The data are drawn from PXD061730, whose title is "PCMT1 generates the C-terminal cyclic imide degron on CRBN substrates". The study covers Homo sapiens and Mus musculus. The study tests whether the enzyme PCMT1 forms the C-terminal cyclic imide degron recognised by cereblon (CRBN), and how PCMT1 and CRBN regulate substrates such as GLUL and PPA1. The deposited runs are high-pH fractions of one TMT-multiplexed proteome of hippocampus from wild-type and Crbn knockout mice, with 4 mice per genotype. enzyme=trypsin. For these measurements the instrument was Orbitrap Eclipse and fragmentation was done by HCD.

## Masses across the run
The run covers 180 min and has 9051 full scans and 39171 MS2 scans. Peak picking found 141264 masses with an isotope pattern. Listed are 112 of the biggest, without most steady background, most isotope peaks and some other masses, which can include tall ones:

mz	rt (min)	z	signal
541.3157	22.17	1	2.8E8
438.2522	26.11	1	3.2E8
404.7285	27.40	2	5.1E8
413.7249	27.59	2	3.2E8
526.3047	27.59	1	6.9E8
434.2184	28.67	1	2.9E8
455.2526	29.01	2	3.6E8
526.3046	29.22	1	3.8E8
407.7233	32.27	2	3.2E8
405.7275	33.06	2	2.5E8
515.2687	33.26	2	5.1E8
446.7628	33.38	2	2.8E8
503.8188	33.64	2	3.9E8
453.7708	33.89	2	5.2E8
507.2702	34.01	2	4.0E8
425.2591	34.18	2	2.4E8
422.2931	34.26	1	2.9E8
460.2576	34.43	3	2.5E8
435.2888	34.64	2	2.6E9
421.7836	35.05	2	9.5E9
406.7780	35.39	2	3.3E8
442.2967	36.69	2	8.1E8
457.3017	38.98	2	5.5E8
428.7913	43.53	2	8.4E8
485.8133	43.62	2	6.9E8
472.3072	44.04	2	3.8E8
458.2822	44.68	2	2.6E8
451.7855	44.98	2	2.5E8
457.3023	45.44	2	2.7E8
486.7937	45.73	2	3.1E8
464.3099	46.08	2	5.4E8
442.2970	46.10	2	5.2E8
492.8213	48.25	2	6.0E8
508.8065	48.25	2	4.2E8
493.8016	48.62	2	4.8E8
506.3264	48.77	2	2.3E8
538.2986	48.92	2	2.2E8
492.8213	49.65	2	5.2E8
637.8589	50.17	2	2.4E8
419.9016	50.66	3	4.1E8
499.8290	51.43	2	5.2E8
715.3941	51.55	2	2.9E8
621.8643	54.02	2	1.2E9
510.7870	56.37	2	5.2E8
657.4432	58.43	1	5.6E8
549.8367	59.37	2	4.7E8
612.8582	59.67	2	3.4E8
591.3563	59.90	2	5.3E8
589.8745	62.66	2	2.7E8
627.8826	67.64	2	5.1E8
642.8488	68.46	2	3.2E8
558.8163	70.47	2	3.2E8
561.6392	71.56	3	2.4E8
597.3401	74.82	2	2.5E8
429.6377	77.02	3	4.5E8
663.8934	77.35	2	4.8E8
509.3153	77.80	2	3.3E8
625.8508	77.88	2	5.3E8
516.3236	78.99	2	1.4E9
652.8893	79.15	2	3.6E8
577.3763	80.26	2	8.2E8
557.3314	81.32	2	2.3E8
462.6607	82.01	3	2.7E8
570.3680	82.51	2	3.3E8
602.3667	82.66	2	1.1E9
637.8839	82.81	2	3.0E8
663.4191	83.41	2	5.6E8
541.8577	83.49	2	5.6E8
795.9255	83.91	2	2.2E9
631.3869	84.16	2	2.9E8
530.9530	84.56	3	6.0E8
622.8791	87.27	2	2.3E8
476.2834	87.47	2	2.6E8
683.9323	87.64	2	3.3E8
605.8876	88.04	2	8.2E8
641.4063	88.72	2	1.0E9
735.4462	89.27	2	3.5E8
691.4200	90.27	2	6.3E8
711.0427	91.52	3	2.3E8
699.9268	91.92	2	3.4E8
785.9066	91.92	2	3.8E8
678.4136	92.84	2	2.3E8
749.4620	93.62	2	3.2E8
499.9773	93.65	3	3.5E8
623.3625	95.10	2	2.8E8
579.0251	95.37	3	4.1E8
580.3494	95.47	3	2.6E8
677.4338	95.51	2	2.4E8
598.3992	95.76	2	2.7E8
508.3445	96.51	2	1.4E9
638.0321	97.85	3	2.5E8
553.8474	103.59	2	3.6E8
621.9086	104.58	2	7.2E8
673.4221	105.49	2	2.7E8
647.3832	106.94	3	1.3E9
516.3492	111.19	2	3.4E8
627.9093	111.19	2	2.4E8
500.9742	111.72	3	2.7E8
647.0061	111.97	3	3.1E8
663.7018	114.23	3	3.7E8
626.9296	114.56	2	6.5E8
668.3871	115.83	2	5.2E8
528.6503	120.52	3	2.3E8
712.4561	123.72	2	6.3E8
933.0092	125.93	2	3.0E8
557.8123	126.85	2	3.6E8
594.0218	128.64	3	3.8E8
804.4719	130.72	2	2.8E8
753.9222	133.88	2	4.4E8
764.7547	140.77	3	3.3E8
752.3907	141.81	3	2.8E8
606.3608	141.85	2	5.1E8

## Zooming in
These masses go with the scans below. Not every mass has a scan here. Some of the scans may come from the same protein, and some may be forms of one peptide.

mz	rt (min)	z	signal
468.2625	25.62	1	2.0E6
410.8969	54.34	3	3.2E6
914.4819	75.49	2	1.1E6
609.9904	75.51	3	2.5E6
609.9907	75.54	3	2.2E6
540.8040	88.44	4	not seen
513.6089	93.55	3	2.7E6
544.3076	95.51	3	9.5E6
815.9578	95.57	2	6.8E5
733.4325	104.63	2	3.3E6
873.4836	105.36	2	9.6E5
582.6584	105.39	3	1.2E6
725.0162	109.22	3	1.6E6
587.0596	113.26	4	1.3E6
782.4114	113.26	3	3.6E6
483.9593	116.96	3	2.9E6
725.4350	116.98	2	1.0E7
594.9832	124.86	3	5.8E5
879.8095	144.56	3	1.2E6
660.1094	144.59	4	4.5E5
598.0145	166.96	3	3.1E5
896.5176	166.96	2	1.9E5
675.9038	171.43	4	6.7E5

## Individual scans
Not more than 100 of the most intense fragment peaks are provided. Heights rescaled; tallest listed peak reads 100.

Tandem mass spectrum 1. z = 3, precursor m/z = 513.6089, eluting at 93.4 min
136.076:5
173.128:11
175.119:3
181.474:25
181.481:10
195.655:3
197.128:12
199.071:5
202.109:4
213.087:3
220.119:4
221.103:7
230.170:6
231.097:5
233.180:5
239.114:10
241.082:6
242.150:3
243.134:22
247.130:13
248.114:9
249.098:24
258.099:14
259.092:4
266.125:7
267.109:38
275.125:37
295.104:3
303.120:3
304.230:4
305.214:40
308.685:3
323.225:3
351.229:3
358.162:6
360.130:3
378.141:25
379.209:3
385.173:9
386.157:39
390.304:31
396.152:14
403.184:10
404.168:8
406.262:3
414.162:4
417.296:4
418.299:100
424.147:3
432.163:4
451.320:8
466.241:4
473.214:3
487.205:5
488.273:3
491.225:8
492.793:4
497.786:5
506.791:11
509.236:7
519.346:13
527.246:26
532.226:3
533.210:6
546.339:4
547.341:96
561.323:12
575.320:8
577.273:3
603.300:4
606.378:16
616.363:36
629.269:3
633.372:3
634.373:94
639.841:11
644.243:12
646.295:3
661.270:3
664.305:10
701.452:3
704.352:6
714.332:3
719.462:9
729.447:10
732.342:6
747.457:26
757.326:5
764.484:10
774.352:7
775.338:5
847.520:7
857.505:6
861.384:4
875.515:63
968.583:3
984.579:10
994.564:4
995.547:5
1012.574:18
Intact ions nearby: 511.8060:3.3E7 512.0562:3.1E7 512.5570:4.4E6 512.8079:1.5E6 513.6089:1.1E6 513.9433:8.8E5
Sequence: [+304.2071]-LESLQHHEEL (confidence 99%)
Source protein: ATP-dependent 6-phosphofructokinase, platelet type (Pfkp, Q9WUA3)
Assignments: 231.10 = internal EE-CO; 239.11 = internal HE-CO; 241.08 = internal EE-H2O; 242.15 = internal LQ; 243.13 = y2-H2O; 247.13 = internal HH-CO; 249.10 = internal HE-H2O; 259.09 = internal EE; 266.13 = internal QH; 267.11 = internal HE; 275.13 = internal HH; 305.21 = whole tag; 378.14 = internal HEE-H2O; 379.21 = internal LQH; 386.16 = internal HHE-H2O; 390.30 = a1; 396.15 = internal HEE; 403.18 = internal QHH; 404.17 = internal HHE; 418.30 = b1; 466.24 = internal SLQH; 497.79 = b6-H2O^2; 506.79 = b6^2; 509.24 = y4-H2O; 519.35 = a2; 527.25 = y4; 532.23 = internal QHHE; 533.21 = internal HHEE; 547.34 = b2; 575.32 = b7^2; 606.38 = a3; 616.36 = b3-H2O; 634.37 = b3; 639.84 = b8^2; 646.30 = y5-H2O; 664.31 = y5; 719.46 = a4; 729.45 = b4-H2O; 747.46 = b4; 774.35 = y6-H2O; 775.34 = y6-NH3; 847.52 = a5; 857.51 = b5-H2O; 875.52 = b5; 984.58 = a6; 994.56 = b6-H2O; 995.55 = b6-NH3; 1012.57 = b6

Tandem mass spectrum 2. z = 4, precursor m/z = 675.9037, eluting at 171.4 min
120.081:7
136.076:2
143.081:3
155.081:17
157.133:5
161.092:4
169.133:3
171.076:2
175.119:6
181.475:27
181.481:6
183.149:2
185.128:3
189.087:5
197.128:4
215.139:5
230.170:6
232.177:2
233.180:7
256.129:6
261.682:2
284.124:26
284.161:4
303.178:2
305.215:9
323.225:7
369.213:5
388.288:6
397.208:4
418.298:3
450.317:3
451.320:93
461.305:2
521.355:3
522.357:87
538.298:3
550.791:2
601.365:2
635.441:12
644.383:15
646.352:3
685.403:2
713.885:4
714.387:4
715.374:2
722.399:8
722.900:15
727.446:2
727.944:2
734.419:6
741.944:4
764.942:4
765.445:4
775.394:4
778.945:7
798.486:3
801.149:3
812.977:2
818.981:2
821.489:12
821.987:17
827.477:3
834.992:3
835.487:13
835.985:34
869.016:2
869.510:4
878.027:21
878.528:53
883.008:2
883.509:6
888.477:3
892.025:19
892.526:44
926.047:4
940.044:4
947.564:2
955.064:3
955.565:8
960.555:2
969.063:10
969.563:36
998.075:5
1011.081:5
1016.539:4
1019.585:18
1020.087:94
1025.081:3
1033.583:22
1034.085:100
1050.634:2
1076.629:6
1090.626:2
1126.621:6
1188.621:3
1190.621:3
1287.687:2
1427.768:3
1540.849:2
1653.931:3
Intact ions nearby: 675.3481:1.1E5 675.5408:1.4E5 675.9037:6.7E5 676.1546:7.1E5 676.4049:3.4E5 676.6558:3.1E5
Sequence: STITSREIQTAVRLLLPGELAK[+304.2071] (confidence 99%)
Source protein: Histone H2B type 1-C/E/G (H2bc4, Q6ZWY9) (or a close relative)
Assignments: 161.09 = a2; 171.08 = b2-H2O; 189.09 = b2; 261.68 = y2^2; 284.12 = internal PGE; 284.16 = b3-H2O; 305.22 = whole tag; 397.21 = internal LPGE; 451.32 = y1; 522.36 = y2; 635.44 = y3; 646.35 = b6; 713.89 = b13-NH3^2; 714.39 = b13-NH3^2 iso1; 722.40 = b13^2; 775.39 = b7; 778.95 = b14^2; 835.49 = b15^2; 883.51 = b16-NH3^2; 888.48 = b8; 892.03 = b16^2; 960.56 = b18-NH3^2; 969.06 = b18^2; 1016.54 = b9; 1033.58 = b19^2; 1188.62 = b11; 1287.69 = b12

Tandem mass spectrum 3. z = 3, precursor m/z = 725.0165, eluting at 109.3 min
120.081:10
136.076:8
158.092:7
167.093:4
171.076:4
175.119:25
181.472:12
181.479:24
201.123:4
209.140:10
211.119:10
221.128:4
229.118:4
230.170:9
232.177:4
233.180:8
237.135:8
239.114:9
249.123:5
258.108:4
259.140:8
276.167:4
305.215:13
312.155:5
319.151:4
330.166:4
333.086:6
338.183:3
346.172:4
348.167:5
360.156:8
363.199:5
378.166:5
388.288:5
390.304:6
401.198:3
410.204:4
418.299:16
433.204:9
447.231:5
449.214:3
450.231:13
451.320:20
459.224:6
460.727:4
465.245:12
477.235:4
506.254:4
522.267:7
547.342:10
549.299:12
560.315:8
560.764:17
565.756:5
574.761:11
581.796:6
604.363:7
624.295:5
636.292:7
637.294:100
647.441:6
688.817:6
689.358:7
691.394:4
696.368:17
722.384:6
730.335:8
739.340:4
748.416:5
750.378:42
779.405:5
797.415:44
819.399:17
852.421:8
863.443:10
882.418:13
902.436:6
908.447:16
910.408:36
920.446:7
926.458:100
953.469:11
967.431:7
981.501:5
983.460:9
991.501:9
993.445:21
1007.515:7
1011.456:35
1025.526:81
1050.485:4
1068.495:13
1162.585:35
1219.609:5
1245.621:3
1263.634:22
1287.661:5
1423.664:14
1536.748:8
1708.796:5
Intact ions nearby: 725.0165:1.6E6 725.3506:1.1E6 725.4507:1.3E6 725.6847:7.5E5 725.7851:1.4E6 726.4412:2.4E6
Sequence: [+304.2071]-C[+57.0215]GDLC[+57.0215]THVETFVSSTR (confidence 99%)
Source protein: ATP-dependent clpX-like chaperone, mitochondrial (Clpx, Q9JHS4)
Assignments: 120.08 = imm F; 158.09 = y1-NH3; 175.12 = y1; 201.12 = internal DL-CO; 209.14 = internal HV-CO; 211.12 = internal TH-CO; 221.13 = internal TF-CO; 229.12 = internal DL; 237.14 = internal HV; 239.11 = internal TH; 249.12 = internal TF; 259.14 = y2-NH3; 276.17 = y2; 305.22 = whole tag; 312.16 = internal VET-H2O; 330.17 = internal VET; 338.18 = internal THV; 346.17 = y3-NH3; 360.16 = internal ETF-H2O; 363.20 = y3; 378.17 = internal ETF; 433.20 = y4-NH3; 450.23 = y4; 465.25 = b1; 477.24 = internal VETF; 522.27 = b2; 549.30 = y5; 565.76 = b7-H2O^2; 574.76 = b7^2; 581.80 = y10^2; 624.30 = b8^2; 637.29 = b3; 688.82 = b9^2; 696.37 = y6; 722.38 = a4; 730.34 = b10-H2O^2; 739.34 = b10^2; 750.38 = b4; 779.41 = y7-H2O; 797.42 = y7; 882.42 = a5; 908.45 = y8-H2O; 910.41 = b5; 926.46 = y8; 983.46 = a6; 993.45 = b6-H2O; 1007.52 = y9-H2O; 1011.46 = b6; 1025.53 = y9; 1162.59 = y10; 1245.62 = y11-H2O; 1263.63 = y11; 1423.66 = y12; 1536.75 = y13; 1708.80 = y15

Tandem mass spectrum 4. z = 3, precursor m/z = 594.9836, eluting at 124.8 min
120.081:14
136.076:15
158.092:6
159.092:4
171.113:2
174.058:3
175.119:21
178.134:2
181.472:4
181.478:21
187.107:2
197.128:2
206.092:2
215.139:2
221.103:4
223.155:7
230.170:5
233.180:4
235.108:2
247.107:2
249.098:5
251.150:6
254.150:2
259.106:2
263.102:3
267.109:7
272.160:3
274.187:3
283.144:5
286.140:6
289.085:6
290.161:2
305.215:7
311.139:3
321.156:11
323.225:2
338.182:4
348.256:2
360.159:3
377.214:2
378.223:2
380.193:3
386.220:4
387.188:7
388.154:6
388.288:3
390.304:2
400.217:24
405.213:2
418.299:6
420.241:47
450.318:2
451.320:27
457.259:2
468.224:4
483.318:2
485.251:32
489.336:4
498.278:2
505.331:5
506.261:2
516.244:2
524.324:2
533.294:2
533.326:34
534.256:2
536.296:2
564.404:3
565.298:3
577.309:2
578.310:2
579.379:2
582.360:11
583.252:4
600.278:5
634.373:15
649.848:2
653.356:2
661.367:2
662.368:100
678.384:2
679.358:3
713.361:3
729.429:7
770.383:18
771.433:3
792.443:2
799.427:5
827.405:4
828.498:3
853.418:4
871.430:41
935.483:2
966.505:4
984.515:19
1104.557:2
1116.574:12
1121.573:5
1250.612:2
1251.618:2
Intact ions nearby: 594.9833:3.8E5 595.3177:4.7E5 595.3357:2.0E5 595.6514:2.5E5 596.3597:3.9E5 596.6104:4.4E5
Sequence: [+304.2071]-DIEHLTGLDFYR (confidence 99%)
Source protein: Autotaxin (Enpp2, Q9R1E6)
Assignments: 120.08 = imm F; 136.08 = imm Y; 158.09 = y1-NH3; 171.11 = internal GL; 175.12 = y1; 197.13 = internal LT-H2O; 215.14 = internal LT; 223.16 = internal HL-CO; 235.11 = internal DF-CO; 249.10 = internal EH-H2O; 251.15 = internal HL; 254.15 = internal LTG-H2O; 263.10 = internal DF; 267.11 = internal EH; 272.16 = internal LTG; 283.14 = internal FY-CO; 286.14 = internal GLD; 305.22 = whole tag; 311.14 = internal FY; 321.16 = y2-NH3; 338.18 = y2; 380.19 = internal IEH; 387.19 = internal TGLD; 400.22 = b4^2; 420.24 = b1; 468.22 = y3-NH3; 485.25 = y3; 498.28 = b6-H2O^2; 505.33 = a2; 533.33 = b2; 583.25 = y4-NH3; 600.28 = y4; 634.37 = a3; 649.85 = b9^2; 662.37 = b3; 713.36 = y5; 770.38 = y6; 771.43 = a4; 799.43 = b4; 853.42 = y7-H2O; 871.43 = y7; 966.51 = y8-H2O; 984.52 = y8; 1104.56 = y9-NH3; 1121.57 = y9; 1250.61 = y10; 1251.62 = y10 iso1

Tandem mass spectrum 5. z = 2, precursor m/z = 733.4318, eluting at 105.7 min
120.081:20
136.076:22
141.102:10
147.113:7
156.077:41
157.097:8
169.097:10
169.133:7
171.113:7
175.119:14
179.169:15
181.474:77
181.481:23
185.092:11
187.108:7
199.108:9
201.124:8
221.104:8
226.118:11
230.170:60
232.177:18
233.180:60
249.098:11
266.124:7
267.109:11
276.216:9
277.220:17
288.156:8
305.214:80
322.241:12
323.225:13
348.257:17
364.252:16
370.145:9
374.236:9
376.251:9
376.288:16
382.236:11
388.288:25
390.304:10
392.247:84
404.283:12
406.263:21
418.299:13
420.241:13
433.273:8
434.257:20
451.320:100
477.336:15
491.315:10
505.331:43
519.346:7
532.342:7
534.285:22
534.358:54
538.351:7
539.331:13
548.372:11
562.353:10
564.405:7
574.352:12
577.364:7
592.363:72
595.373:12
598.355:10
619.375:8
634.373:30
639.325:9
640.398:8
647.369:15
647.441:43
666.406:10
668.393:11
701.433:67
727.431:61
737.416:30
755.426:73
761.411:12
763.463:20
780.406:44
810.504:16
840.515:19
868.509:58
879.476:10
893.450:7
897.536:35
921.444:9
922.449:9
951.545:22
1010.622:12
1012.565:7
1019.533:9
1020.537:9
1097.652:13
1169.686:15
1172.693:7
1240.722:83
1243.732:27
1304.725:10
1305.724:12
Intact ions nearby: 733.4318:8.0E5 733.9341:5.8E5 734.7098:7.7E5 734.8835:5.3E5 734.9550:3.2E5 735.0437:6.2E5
Sequence: [+304.2071]-SLSYLM[+15.9949]K[+304.2071] (confidence 98%)
Source protein: MAGUK p55 subfamily member 3 (Mpp3, O88910)
Assignments: 136.08 = imm Y; 305.21 = whole tag; 364.25 = a1; 392.25 = b1; 451.32 = y1; 477.34 = a2; 505.33 = b2; 534.36 = y2-CH4SO; 574.35 = b3-H2O; 592.36 = b3; 598.36 = y2; 647.44 = y3-CH4SO; 701.43 = prec-CH4SO^2; 727.43 = a4; 737.42 = b4-H2O; 755.43 = b4; 810.50 = y4-CH4SO; 840.52 = a5; 868.51 = b5; 897.54 = y5-CH4SO; 951.55 = b6-CH4SO; 1010.62 = y6-CH4SO

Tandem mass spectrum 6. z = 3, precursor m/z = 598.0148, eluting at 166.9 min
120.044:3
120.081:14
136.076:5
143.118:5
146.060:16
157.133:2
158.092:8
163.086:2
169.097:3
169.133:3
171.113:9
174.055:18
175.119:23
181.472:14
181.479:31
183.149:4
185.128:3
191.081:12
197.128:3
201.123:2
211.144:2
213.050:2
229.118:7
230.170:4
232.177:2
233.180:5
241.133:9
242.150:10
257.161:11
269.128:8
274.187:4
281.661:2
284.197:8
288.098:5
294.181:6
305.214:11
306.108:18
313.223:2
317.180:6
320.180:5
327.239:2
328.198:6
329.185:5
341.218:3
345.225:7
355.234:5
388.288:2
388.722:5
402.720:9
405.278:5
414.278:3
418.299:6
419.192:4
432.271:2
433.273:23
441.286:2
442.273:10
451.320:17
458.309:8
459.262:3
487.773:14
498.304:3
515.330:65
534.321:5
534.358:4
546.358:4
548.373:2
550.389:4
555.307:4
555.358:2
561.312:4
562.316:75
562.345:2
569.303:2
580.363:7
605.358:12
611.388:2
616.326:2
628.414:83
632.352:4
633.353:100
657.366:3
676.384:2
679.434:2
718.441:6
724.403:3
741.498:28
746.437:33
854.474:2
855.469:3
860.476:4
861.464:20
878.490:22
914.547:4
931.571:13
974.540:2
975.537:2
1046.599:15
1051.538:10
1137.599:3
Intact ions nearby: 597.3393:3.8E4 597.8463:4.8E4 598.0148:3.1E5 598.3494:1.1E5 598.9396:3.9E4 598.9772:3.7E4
Sequence: [+304.2071]-QEAIDW[+3.9949]LLGLAVR (confidence 90%)
Source protein: RNA transcription, translation and transport factor protein (RTRAF, Q9CQE8)
Assignments: 143.12 = internal LG-CO; 157.13 = internal AI-CO; 158.09 = y1-NH3; 171.11 = internal LG; 175.12 = y1; 185.13 = internal AI; 201.12 = internal ID-CO; 229.12 = internal ID; 242.15 = internal GLA; 257.16 = y2-NH3; 274.19 = y2; 284.20 = internal LLG; 305.21 = whole tag; 306.11 = internal DW[+3.9949]; 328.20 = y3-NH3; 341.22 = internal GLAV; 345.23 = y3; 355.23 = internal LGLA; 405.28 = a1; 419.19 = internal IDW[+3.9949]; 433.27 = b1; 441.29 = y4-NH3; 458.31 = y4; 498.30 = y5-NH3; 515.33 = y5; 534.32 = a2; 562.32 = b2; 605.36 = a3; 611.39 = y6-NH3; 616.33 = b3-NH3; 628.41 = y6; 633.35 = b3; 718.44 = a4; 741.50 = y7; 746.44 = b4; 861.46 = b5; 914.55 = y8-NH3; 931.57 = y8; 1046.60 = y9; 1051.54 = b6

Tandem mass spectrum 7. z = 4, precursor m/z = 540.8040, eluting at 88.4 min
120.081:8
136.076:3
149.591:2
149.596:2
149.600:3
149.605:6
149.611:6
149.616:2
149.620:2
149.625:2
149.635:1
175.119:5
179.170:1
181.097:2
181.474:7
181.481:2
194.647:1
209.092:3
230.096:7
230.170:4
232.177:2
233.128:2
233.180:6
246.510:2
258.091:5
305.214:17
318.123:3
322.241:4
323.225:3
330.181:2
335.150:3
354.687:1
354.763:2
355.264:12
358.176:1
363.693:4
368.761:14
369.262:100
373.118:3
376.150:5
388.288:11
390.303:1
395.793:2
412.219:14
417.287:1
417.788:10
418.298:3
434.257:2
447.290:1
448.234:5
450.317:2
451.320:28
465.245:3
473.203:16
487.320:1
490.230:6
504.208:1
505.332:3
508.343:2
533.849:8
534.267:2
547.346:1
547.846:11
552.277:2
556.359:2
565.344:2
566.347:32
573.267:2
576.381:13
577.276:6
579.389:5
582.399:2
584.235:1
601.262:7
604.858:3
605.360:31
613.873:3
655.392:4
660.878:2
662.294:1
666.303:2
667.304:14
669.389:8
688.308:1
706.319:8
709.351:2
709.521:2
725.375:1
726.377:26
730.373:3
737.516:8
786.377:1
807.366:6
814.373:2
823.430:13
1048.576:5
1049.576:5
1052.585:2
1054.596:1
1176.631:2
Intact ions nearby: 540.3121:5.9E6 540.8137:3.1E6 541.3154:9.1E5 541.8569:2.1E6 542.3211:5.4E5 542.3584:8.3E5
Sequence: [+304.2071]-K[+304.2071]PPYDQPC[+57.0215]DK[+304.2071] (confidence 99%)
Source protein: MAGUK p55 subfamily member 3 (Mpp3, O88910)
Assignments: 136.08 = imm Y; 230.10 = internal PC[+57.0215]-CO; 258.09 = internal PC[+57.0215]; 305.21 = whole tag; 354.69 = y3-H2O^2; 358.18 = internal PPY; 363.69 = y3^2; 369.26 = b1^2; 373.12 = internal PC[+57.0215]D; 376.15 = internal PYD; 412.22 = y4^2; 417.79 = b2^2; 451.32 = y1; 473.20 = internal PPYD; 504.21 = internal PYDQ; 547.85 = b4^2; 566.35 = y2; 601.26 = internal PPYDQ; 605.36 = b5^2; 660.88 = b6-NH3^2; 669.39 = b6^2; 709.35 = y3-NH3; 709.52 = a1; 726.38 = y3; 737.52 = b1; 823.43 = y4

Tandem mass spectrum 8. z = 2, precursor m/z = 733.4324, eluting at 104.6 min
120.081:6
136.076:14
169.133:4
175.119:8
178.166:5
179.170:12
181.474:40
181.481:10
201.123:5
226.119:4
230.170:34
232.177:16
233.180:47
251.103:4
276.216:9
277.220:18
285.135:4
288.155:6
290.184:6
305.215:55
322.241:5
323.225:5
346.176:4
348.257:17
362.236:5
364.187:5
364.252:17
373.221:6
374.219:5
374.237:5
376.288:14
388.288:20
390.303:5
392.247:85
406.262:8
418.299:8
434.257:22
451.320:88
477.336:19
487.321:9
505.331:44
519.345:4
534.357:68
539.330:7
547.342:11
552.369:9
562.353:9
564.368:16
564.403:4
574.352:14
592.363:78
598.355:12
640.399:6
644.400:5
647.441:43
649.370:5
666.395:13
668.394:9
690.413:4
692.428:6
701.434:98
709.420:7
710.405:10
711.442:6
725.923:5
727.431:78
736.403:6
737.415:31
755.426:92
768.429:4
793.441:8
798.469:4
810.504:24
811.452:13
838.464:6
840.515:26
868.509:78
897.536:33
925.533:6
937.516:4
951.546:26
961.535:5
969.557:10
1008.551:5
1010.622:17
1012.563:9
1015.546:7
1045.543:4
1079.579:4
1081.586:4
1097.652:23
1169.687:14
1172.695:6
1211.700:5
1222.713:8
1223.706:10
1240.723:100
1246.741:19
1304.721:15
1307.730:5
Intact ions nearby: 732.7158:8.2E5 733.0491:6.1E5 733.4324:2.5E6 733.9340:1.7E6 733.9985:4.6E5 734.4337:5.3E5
The same precursor as scan 5. Recurring here: that scan's b1, b2, b3, b4, b5, y1 and y2.
Sequence: [+304.2071]-SLSYLM[+15.9949]K[+304.2071] (confidence 98%)
Source protein: MAGUK p55 subfamily member 3 (Mpp3, O88910)
Assignments: 136.08 = imm Y; 305.22 = whole tag; 346.18 = internal LSY-H2O; 364.19 = internal LSY; 364.25 = a1; 392.25 = b1; 451.32 = y1; 477.34 = a2; 487.32 = b2-H2O; 505.33 = b2; 534.36 = y2-CH4SO; 564.37 = a3; 574.35 = b3-H2O; 592.36 = b3; 598.36 = y2; 647.44 = y3-CH4SO; 701.43 = prec-CH4SO^2; 711.44 = y3; 727.43 = a4; 737.42 = b4-H2O; 755.43 = b4; 810.50 = y4-CH4SO; 840.52 = a5; 868.51 = b5; 897.54 = y5-CH4SO; 951.55 = b6-CH4SO; 961.54 = y5; 1010.62 = y6-CH4SO; 1015.55 = b6

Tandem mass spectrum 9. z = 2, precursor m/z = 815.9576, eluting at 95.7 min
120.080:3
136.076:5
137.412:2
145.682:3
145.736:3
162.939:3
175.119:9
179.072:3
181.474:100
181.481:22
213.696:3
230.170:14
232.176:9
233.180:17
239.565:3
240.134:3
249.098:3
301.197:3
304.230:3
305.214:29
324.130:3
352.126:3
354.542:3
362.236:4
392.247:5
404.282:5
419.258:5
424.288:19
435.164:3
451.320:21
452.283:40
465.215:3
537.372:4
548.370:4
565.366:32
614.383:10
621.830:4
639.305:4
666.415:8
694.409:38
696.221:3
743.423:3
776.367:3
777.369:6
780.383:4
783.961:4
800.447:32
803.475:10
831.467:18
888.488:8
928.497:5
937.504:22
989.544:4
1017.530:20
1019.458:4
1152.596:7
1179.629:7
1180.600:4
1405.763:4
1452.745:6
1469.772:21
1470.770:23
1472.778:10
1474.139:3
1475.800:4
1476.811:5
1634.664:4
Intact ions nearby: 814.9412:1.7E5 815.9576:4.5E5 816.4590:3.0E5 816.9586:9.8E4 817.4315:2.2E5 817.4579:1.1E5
Sequence: [+304.2071]-FLEHGEYK[+304.2071] (confidence 99%)
Source protein: MAGUK p55 subfamily member 3 (Mpp3, O88910)
Assignments: 120.08 = imm F; 136.08 = imm Y; 305.21 = whole tag; 324.13 = internal EHG; 424.29 = a1; 451.32 = y1; 452.28 = b1; 537.37 = a2; 565.37 = b2; 614.38 = y2; 666.42 = a3; 694.41 = b3; 743.42 = y3; 800.45 = y4; 803.48 = a4; 831.47 = b4; 888.49 = b5; 937.50 = y5; 1017.53 = b6; 1152.60 = a7; 1179.63 = y7; 1180.60 = b7

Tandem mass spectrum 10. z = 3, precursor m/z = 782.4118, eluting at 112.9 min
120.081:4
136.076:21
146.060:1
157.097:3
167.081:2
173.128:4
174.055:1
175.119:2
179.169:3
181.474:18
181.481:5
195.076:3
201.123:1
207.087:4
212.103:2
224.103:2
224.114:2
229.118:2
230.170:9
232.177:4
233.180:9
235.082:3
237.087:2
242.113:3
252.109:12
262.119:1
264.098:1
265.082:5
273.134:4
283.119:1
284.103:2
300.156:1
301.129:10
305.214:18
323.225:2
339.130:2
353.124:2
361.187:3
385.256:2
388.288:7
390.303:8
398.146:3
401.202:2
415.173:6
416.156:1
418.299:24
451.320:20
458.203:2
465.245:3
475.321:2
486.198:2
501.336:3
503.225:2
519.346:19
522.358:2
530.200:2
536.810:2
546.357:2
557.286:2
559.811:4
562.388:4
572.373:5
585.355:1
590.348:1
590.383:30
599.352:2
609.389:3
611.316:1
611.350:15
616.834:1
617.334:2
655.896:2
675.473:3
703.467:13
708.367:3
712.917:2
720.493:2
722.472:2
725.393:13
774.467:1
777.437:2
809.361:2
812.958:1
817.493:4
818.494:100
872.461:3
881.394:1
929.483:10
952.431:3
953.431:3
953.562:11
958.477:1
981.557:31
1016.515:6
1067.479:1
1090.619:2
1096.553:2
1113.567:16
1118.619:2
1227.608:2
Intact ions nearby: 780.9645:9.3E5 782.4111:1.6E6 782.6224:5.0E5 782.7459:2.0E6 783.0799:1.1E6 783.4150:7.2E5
Sequence: [+304.2071]-LTALDYHNPSGFNC[+57.0215]K[+304.2071] (confidence 99%)
Source protein: RNA transcription, translation and transport factor protein (RTRAF, Q9CQE8)
Assignments: 120.08 = imm F; 136.08 = imm Y; 201.12 = internal LD-CO; 212.10 = internal NP; 224.10 = internal PSG-H2O; 224.11 = internal HN-CO; 229.12 = internal LD; 242.11 = internal PSG; 252.11 = internal HN; 262.12 = internal FN; 273.13 = internal YH-CO; 300.16 = internal ALD; 301.13 = internal YH; 305.21 = whole tag; 390.30 = a1; 401.20 = internal TALD; 415.17 = internal YHN; 416.16 = internal DYH; 418.30 = b1; 451.32 = y1; 465.25 = y5^2; 501.34 = b2-H2O; 503.23 = internal PSGFN; 519.35 = b2; 530.20 = internal DYHN; 557.29 = y7^2; 559.81 = b7^2; 562.39 = a3; 572.37 = b3-H2O; 590.38 = b3; 611.35 = y2; 616.83 = b8^2; 617.33 = b8^2 iso1; 675.47 = a4; 703.47 = b4; 708.37 = y3-NH3; 725.39 = y3; 818.49 = b5; 872.46 = y4; 929.48 = y5; 953.56 = a6; 981.56 = b6; 1016.52 = y6; 1090.62 = a7; 1113.57 = y7; 1118.62 = b7; 1227.61 = y8

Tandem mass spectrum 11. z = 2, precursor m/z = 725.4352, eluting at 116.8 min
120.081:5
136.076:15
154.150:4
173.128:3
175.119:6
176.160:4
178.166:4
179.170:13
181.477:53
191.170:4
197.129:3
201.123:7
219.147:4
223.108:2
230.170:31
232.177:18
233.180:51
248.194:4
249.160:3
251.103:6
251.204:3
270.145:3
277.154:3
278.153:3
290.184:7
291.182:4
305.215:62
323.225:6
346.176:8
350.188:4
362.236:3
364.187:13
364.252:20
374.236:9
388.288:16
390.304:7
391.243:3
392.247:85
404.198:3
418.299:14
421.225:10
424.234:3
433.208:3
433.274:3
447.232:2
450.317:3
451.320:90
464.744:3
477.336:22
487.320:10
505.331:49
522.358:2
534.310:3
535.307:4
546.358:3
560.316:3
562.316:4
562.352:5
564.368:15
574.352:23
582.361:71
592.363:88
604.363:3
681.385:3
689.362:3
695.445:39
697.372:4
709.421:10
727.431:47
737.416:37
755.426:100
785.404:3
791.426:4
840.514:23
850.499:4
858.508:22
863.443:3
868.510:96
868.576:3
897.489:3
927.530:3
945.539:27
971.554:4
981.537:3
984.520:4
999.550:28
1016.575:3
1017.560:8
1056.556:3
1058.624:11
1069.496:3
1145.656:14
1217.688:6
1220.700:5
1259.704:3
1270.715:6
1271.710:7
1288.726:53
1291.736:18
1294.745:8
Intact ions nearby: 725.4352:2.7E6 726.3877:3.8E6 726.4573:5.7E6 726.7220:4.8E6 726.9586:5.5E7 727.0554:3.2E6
Compared with scan 5, the neutral mass is about 15.99 Da lighter. Shared peaks include scan 5's b1, b2, b3, b4, b5 and y1. Moved by the same mass: that scan's y2 to 582.36.
Sequence: [+304.2071]-SLSYLMK[+304.2071] (confidence 99%)
Source protein: MAGUK p55 subfamily member 3 (Mpp3, O88910)
Assignments: 136.08 = imm Y; 173.13 = internal LS-CO; 201.12 = internal LS; 223.11 = internal SY-CO; 249.16 = internal YL-CO; 251.10 = internal SY; 277.15 = internal YL; 305.22 = whole tag; 346.18 = internal LSY-H2O; 364.19 = internal LSY; 364.25 = a1; 392.25 = b1; 451.32 = y1; 477.34 = a2; 487.32 = b2-H2O; 505.33 = b2; 564.37 = a3; 574.35 = b3-H2O; 582.36 = y2; 592.36 = b3; 695.45 = y3; 727.43 = a4; 737.42 = b4-H2O; 755.43 = b4; 840.51 = a5; 850.50 = b5-H2O; 858.51 = y4; 868.51 = b5; 927.53 = y5-H2O; 945.54 = y5; 971.55 = a6; 981.54 = b6-H2O; 999.55 = b6; 1058.62 = y6

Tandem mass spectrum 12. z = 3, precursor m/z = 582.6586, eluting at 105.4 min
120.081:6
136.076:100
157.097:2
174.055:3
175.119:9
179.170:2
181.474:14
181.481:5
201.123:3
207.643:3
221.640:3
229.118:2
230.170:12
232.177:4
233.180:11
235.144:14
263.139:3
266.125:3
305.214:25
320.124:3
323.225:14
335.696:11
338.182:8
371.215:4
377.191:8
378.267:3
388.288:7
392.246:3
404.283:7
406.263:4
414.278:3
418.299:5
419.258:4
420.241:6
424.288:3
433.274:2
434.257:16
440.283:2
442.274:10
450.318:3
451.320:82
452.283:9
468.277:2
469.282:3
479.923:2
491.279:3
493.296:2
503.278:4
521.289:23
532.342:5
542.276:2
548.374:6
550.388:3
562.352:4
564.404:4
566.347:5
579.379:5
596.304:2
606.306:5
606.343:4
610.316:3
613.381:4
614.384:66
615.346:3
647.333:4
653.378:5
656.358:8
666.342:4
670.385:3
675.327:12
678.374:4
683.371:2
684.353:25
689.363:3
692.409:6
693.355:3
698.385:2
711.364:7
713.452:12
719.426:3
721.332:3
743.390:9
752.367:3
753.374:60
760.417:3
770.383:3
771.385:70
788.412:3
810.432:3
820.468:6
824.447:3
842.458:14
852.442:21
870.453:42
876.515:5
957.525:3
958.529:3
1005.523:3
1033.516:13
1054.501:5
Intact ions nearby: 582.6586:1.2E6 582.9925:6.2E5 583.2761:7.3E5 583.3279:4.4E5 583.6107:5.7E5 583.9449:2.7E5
Sequence: [+304.2071]-ESYSVYVYK[+304.2071] (confidence 99%)
Source protein: Histone H2B type 1-C/E/G (H2bc4, Q6ZWY9) (or a close relative)
Assignments: 136.08 = imm Y; 235.14 = internal VY-CO; 263.14 = internal VY; 305.21 = whole tag; 406.26 = a1; 434.26 = b1; 451.32 = y1; 493.30 = a2; 503.28 = b2-H2O; 521.29 = b2; 614.38 = y2; 656.36 = a3; 666.34 = b3-H2O; 684.35 = b3; 713.45 = y3; 743.39 = a4; 753.37 = b4-H2O; 771.39 = b4; 842.46 = a5; 852.44 = b5-H2O; 870.45 = b5; 876.52 = y4; 1005.52 = a6; 1033.52 = b6

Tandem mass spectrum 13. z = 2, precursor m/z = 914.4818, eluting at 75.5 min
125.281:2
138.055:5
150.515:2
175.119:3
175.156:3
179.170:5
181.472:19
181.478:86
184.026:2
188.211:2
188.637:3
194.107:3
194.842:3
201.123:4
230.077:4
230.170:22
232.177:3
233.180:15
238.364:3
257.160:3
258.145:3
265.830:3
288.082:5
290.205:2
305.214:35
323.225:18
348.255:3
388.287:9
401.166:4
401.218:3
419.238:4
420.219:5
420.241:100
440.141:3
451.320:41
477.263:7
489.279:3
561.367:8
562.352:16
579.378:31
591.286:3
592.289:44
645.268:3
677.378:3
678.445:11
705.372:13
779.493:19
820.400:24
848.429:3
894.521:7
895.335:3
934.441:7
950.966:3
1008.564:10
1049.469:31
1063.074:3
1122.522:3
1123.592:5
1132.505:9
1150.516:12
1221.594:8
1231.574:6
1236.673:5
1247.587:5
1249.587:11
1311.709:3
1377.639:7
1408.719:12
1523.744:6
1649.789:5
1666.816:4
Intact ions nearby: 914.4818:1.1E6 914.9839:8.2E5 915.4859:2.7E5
Sequence: [+304.2071]-N[+0.9840]GDIDNDTVQK[+304.2071] (confidence 99%)
Source protein: ATP-dependent 6-phosphofructokinase, platelet type (Pfkp, Q9WUA3)
Assignments: 201.12 = internal TV; 230.08 = internal DN; 305.21 = whole tag; 401.17 = internal GDID; 420.24 = b1; 451.32 = y1; 477.26 = b2; 561.37 = y2-H2O; 562.35 = y2-NH3; 579.38 = y2; 592.29 = b3; 677.38 = a4; 678.45 = y3; 705.37 = b4; 779.49 = y4; 820.40 = b5; 894.52 = y5; 934.44 = b6; 1008.56 = y6; 1049.47 = b7; 1122.52 = a8; 1123.59 = y7; 1132.51 = b8-H2O; 1150.52 = b8; 1221.59 = a9; 1231.57 = b9-H2O; 1236.67 = y8; 1249.59 = b9; 1377.64 = b10; 1408.72 = y10

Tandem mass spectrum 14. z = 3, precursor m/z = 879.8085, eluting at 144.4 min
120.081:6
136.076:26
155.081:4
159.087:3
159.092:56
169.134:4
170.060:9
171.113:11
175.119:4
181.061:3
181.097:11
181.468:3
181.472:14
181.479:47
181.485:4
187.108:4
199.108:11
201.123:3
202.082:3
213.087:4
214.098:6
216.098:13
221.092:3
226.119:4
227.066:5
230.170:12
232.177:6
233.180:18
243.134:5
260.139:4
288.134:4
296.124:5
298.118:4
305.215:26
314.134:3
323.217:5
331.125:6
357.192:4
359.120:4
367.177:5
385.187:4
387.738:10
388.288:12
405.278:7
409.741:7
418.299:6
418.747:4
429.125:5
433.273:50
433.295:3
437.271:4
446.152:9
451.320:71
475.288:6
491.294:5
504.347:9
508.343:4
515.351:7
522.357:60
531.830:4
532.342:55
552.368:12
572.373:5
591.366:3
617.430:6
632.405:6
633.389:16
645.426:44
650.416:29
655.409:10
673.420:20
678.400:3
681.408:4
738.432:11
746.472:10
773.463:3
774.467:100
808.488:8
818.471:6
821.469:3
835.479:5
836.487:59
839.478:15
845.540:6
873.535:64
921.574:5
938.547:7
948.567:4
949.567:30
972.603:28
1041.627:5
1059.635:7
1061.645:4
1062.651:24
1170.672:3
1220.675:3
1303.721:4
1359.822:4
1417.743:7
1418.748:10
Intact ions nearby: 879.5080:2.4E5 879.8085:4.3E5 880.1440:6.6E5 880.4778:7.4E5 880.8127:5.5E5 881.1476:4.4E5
Sequence: [+304.2071]-QVLEVVSQDDPTWWQAK[+304.2071] (confidence 99%)
Source protein: MAGUK p55 subfamily member 3 (Mpp3, O88910)
Assignments: 159.09 = imm W; 171.11 = internal PT-CO; 181.10 = internal PT-H2O; 187.11 = internal VS; 199.11 = internal PT; 213.09 = internal DP; 216.10 = internal SQ; 243.13 = internal LE; 260.14 = internal TW-CO; 288.13 = internal TW; 296.12 = internal DPT-H2O; 305.22 = whole tag; 314.13 = internal DPT; 331.13 = internal SQD; 359.12 = internal QDD; 367.18 = internal PTW-H2O; 385.19 = internal PTW; 405.28 = a1; 418.75 = y4^2; 433.27 = b1; 446.15 = internal SQDD; 451.32 = y1; 504.35 = a2; 522.36 = y2; 532.34 = b2; 617.43 = a3; 632.41 = y3-H2O; 633.39 = y3-NH3; 645.43 = b3; 650.42 = y3; 746.47 = a4; 774.47 = b4; 836.49 = y4; 845.54 = a5; 873.54 = b5; 972.60 = b6; 1041.63 = b7-H2O; 1059.64 = b7; 1170.67 = b8-NH3; 1220.68 = y7; 1417.74 = b10; 1418.75 = b10 iso1

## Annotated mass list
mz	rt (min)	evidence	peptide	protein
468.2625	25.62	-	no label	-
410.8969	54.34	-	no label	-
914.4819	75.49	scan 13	[+304.2071]-N[+0.9840]GDIDNDTVQK[+304.2071]	Pfkp
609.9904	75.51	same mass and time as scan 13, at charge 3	[+304.2071]-N[+0.9840]GDIDNDTVQK[+304.2071]	Pfkp
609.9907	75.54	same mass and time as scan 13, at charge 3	[+304.2071]-N[+0.9840]GDIDNDTVQK[+304.2071]	Pfkp
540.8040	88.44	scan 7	[+304.2071]-K[+304.2071]PPYDQPC[+57.0215]DK[+304.2071]	Mpp3
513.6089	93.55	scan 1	[+304.2071]-LESLQHHEEL	Pfkp
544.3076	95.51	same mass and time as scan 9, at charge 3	[+304.2071]-FLEHGEYK[+304.2071]	Mpp3
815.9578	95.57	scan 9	[+304.2071]-FLEHGEYK[+304.2071]	Mpp3
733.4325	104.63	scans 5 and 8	[+304.2071]-SLSYLM[+15.9949]K[+304.2071]	Mpp3
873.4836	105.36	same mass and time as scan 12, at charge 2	[+304.2071]-ESYSVYVYK[+304.2071]	H2bc4 (or a close relative)
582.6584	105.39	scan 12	[+304.2071]-ESYSVYVYK[+304.2071]	H2bc4 (or a close relative)
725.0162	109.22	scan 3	[+304.2071]-C[+57.0215]GDLC[+57.0215]THVETFVSSTR	Clpx
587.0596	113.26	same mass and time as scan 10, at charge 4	[+304.2071]-LTALDYHNPSGFNC[+57.0215]K[+304.2071]	RTRAF
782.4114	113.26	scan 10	[+304.2071]-LTALDYHNPSGFNC[+57.0215]K[+304.2071]	RTRAF
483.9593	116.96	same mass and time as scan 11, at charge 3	[+304.2071]-SLSYLMK[+304.2071]	Mpp3
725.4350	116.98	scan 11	[+304.2071]-SLSYLMK[+304.2071]	Mpp3
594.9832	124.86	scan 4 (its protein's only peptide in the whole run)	[+304.2071]-DIEHLTGLDFYR	Enpp2 (rests on one peptide)
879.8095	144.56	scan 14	[+304.2071]-QVLEVVSQDDPTWWQAK[+304.2071]	Mpp3
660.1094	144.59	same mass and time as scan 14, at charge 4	[+304.2071]-QVLEVVSQDDPTWWQAK[+304.2071]	Mpp3
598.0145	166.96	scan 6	[+304.2071]-QEAIDW[+3.9949]LLGLAVR	RTRAF
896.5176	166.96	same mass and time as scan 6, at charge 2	[+304.2071]-QEAIDW[+3.9949]LLGLAVR	RTRAF
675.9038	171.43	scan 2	STITSREIQTAVRLLLPGELAK[+304.2071]	H2bc4 (or a close relative)

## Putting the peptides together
- Scans 1 and 13: 2 peptides of ATP-dependent 6-phosphofructokinase, platelet type (Pfkp, Q9WUA3). These scans cover residues 150-160 and 775-784 of its 784 residues.
- Scans 2 and 12: 2 peptides of Histone H2B type 1-C/E/G (H2bc4, Q6ZWY9). These scans cover residues 36-44 and 88-109 of its 126 residues. Each could also come from a close relative.
- Scans 5, 7, 8, 9, 11 and 14: 4 peptides of MAGUK p55 subfamily member 3 (Mpp3, O88910). These scans cover residues 42-48, 258-274, 313-322 and 451-458 of its 568 residues.
- Scans 6 and 10: 2 peptides of RNA transcription, translation and transport factor protein (RTRAF, Q9CQE8). These scans cover residues 6-20 and 77-89 of its 244 residues.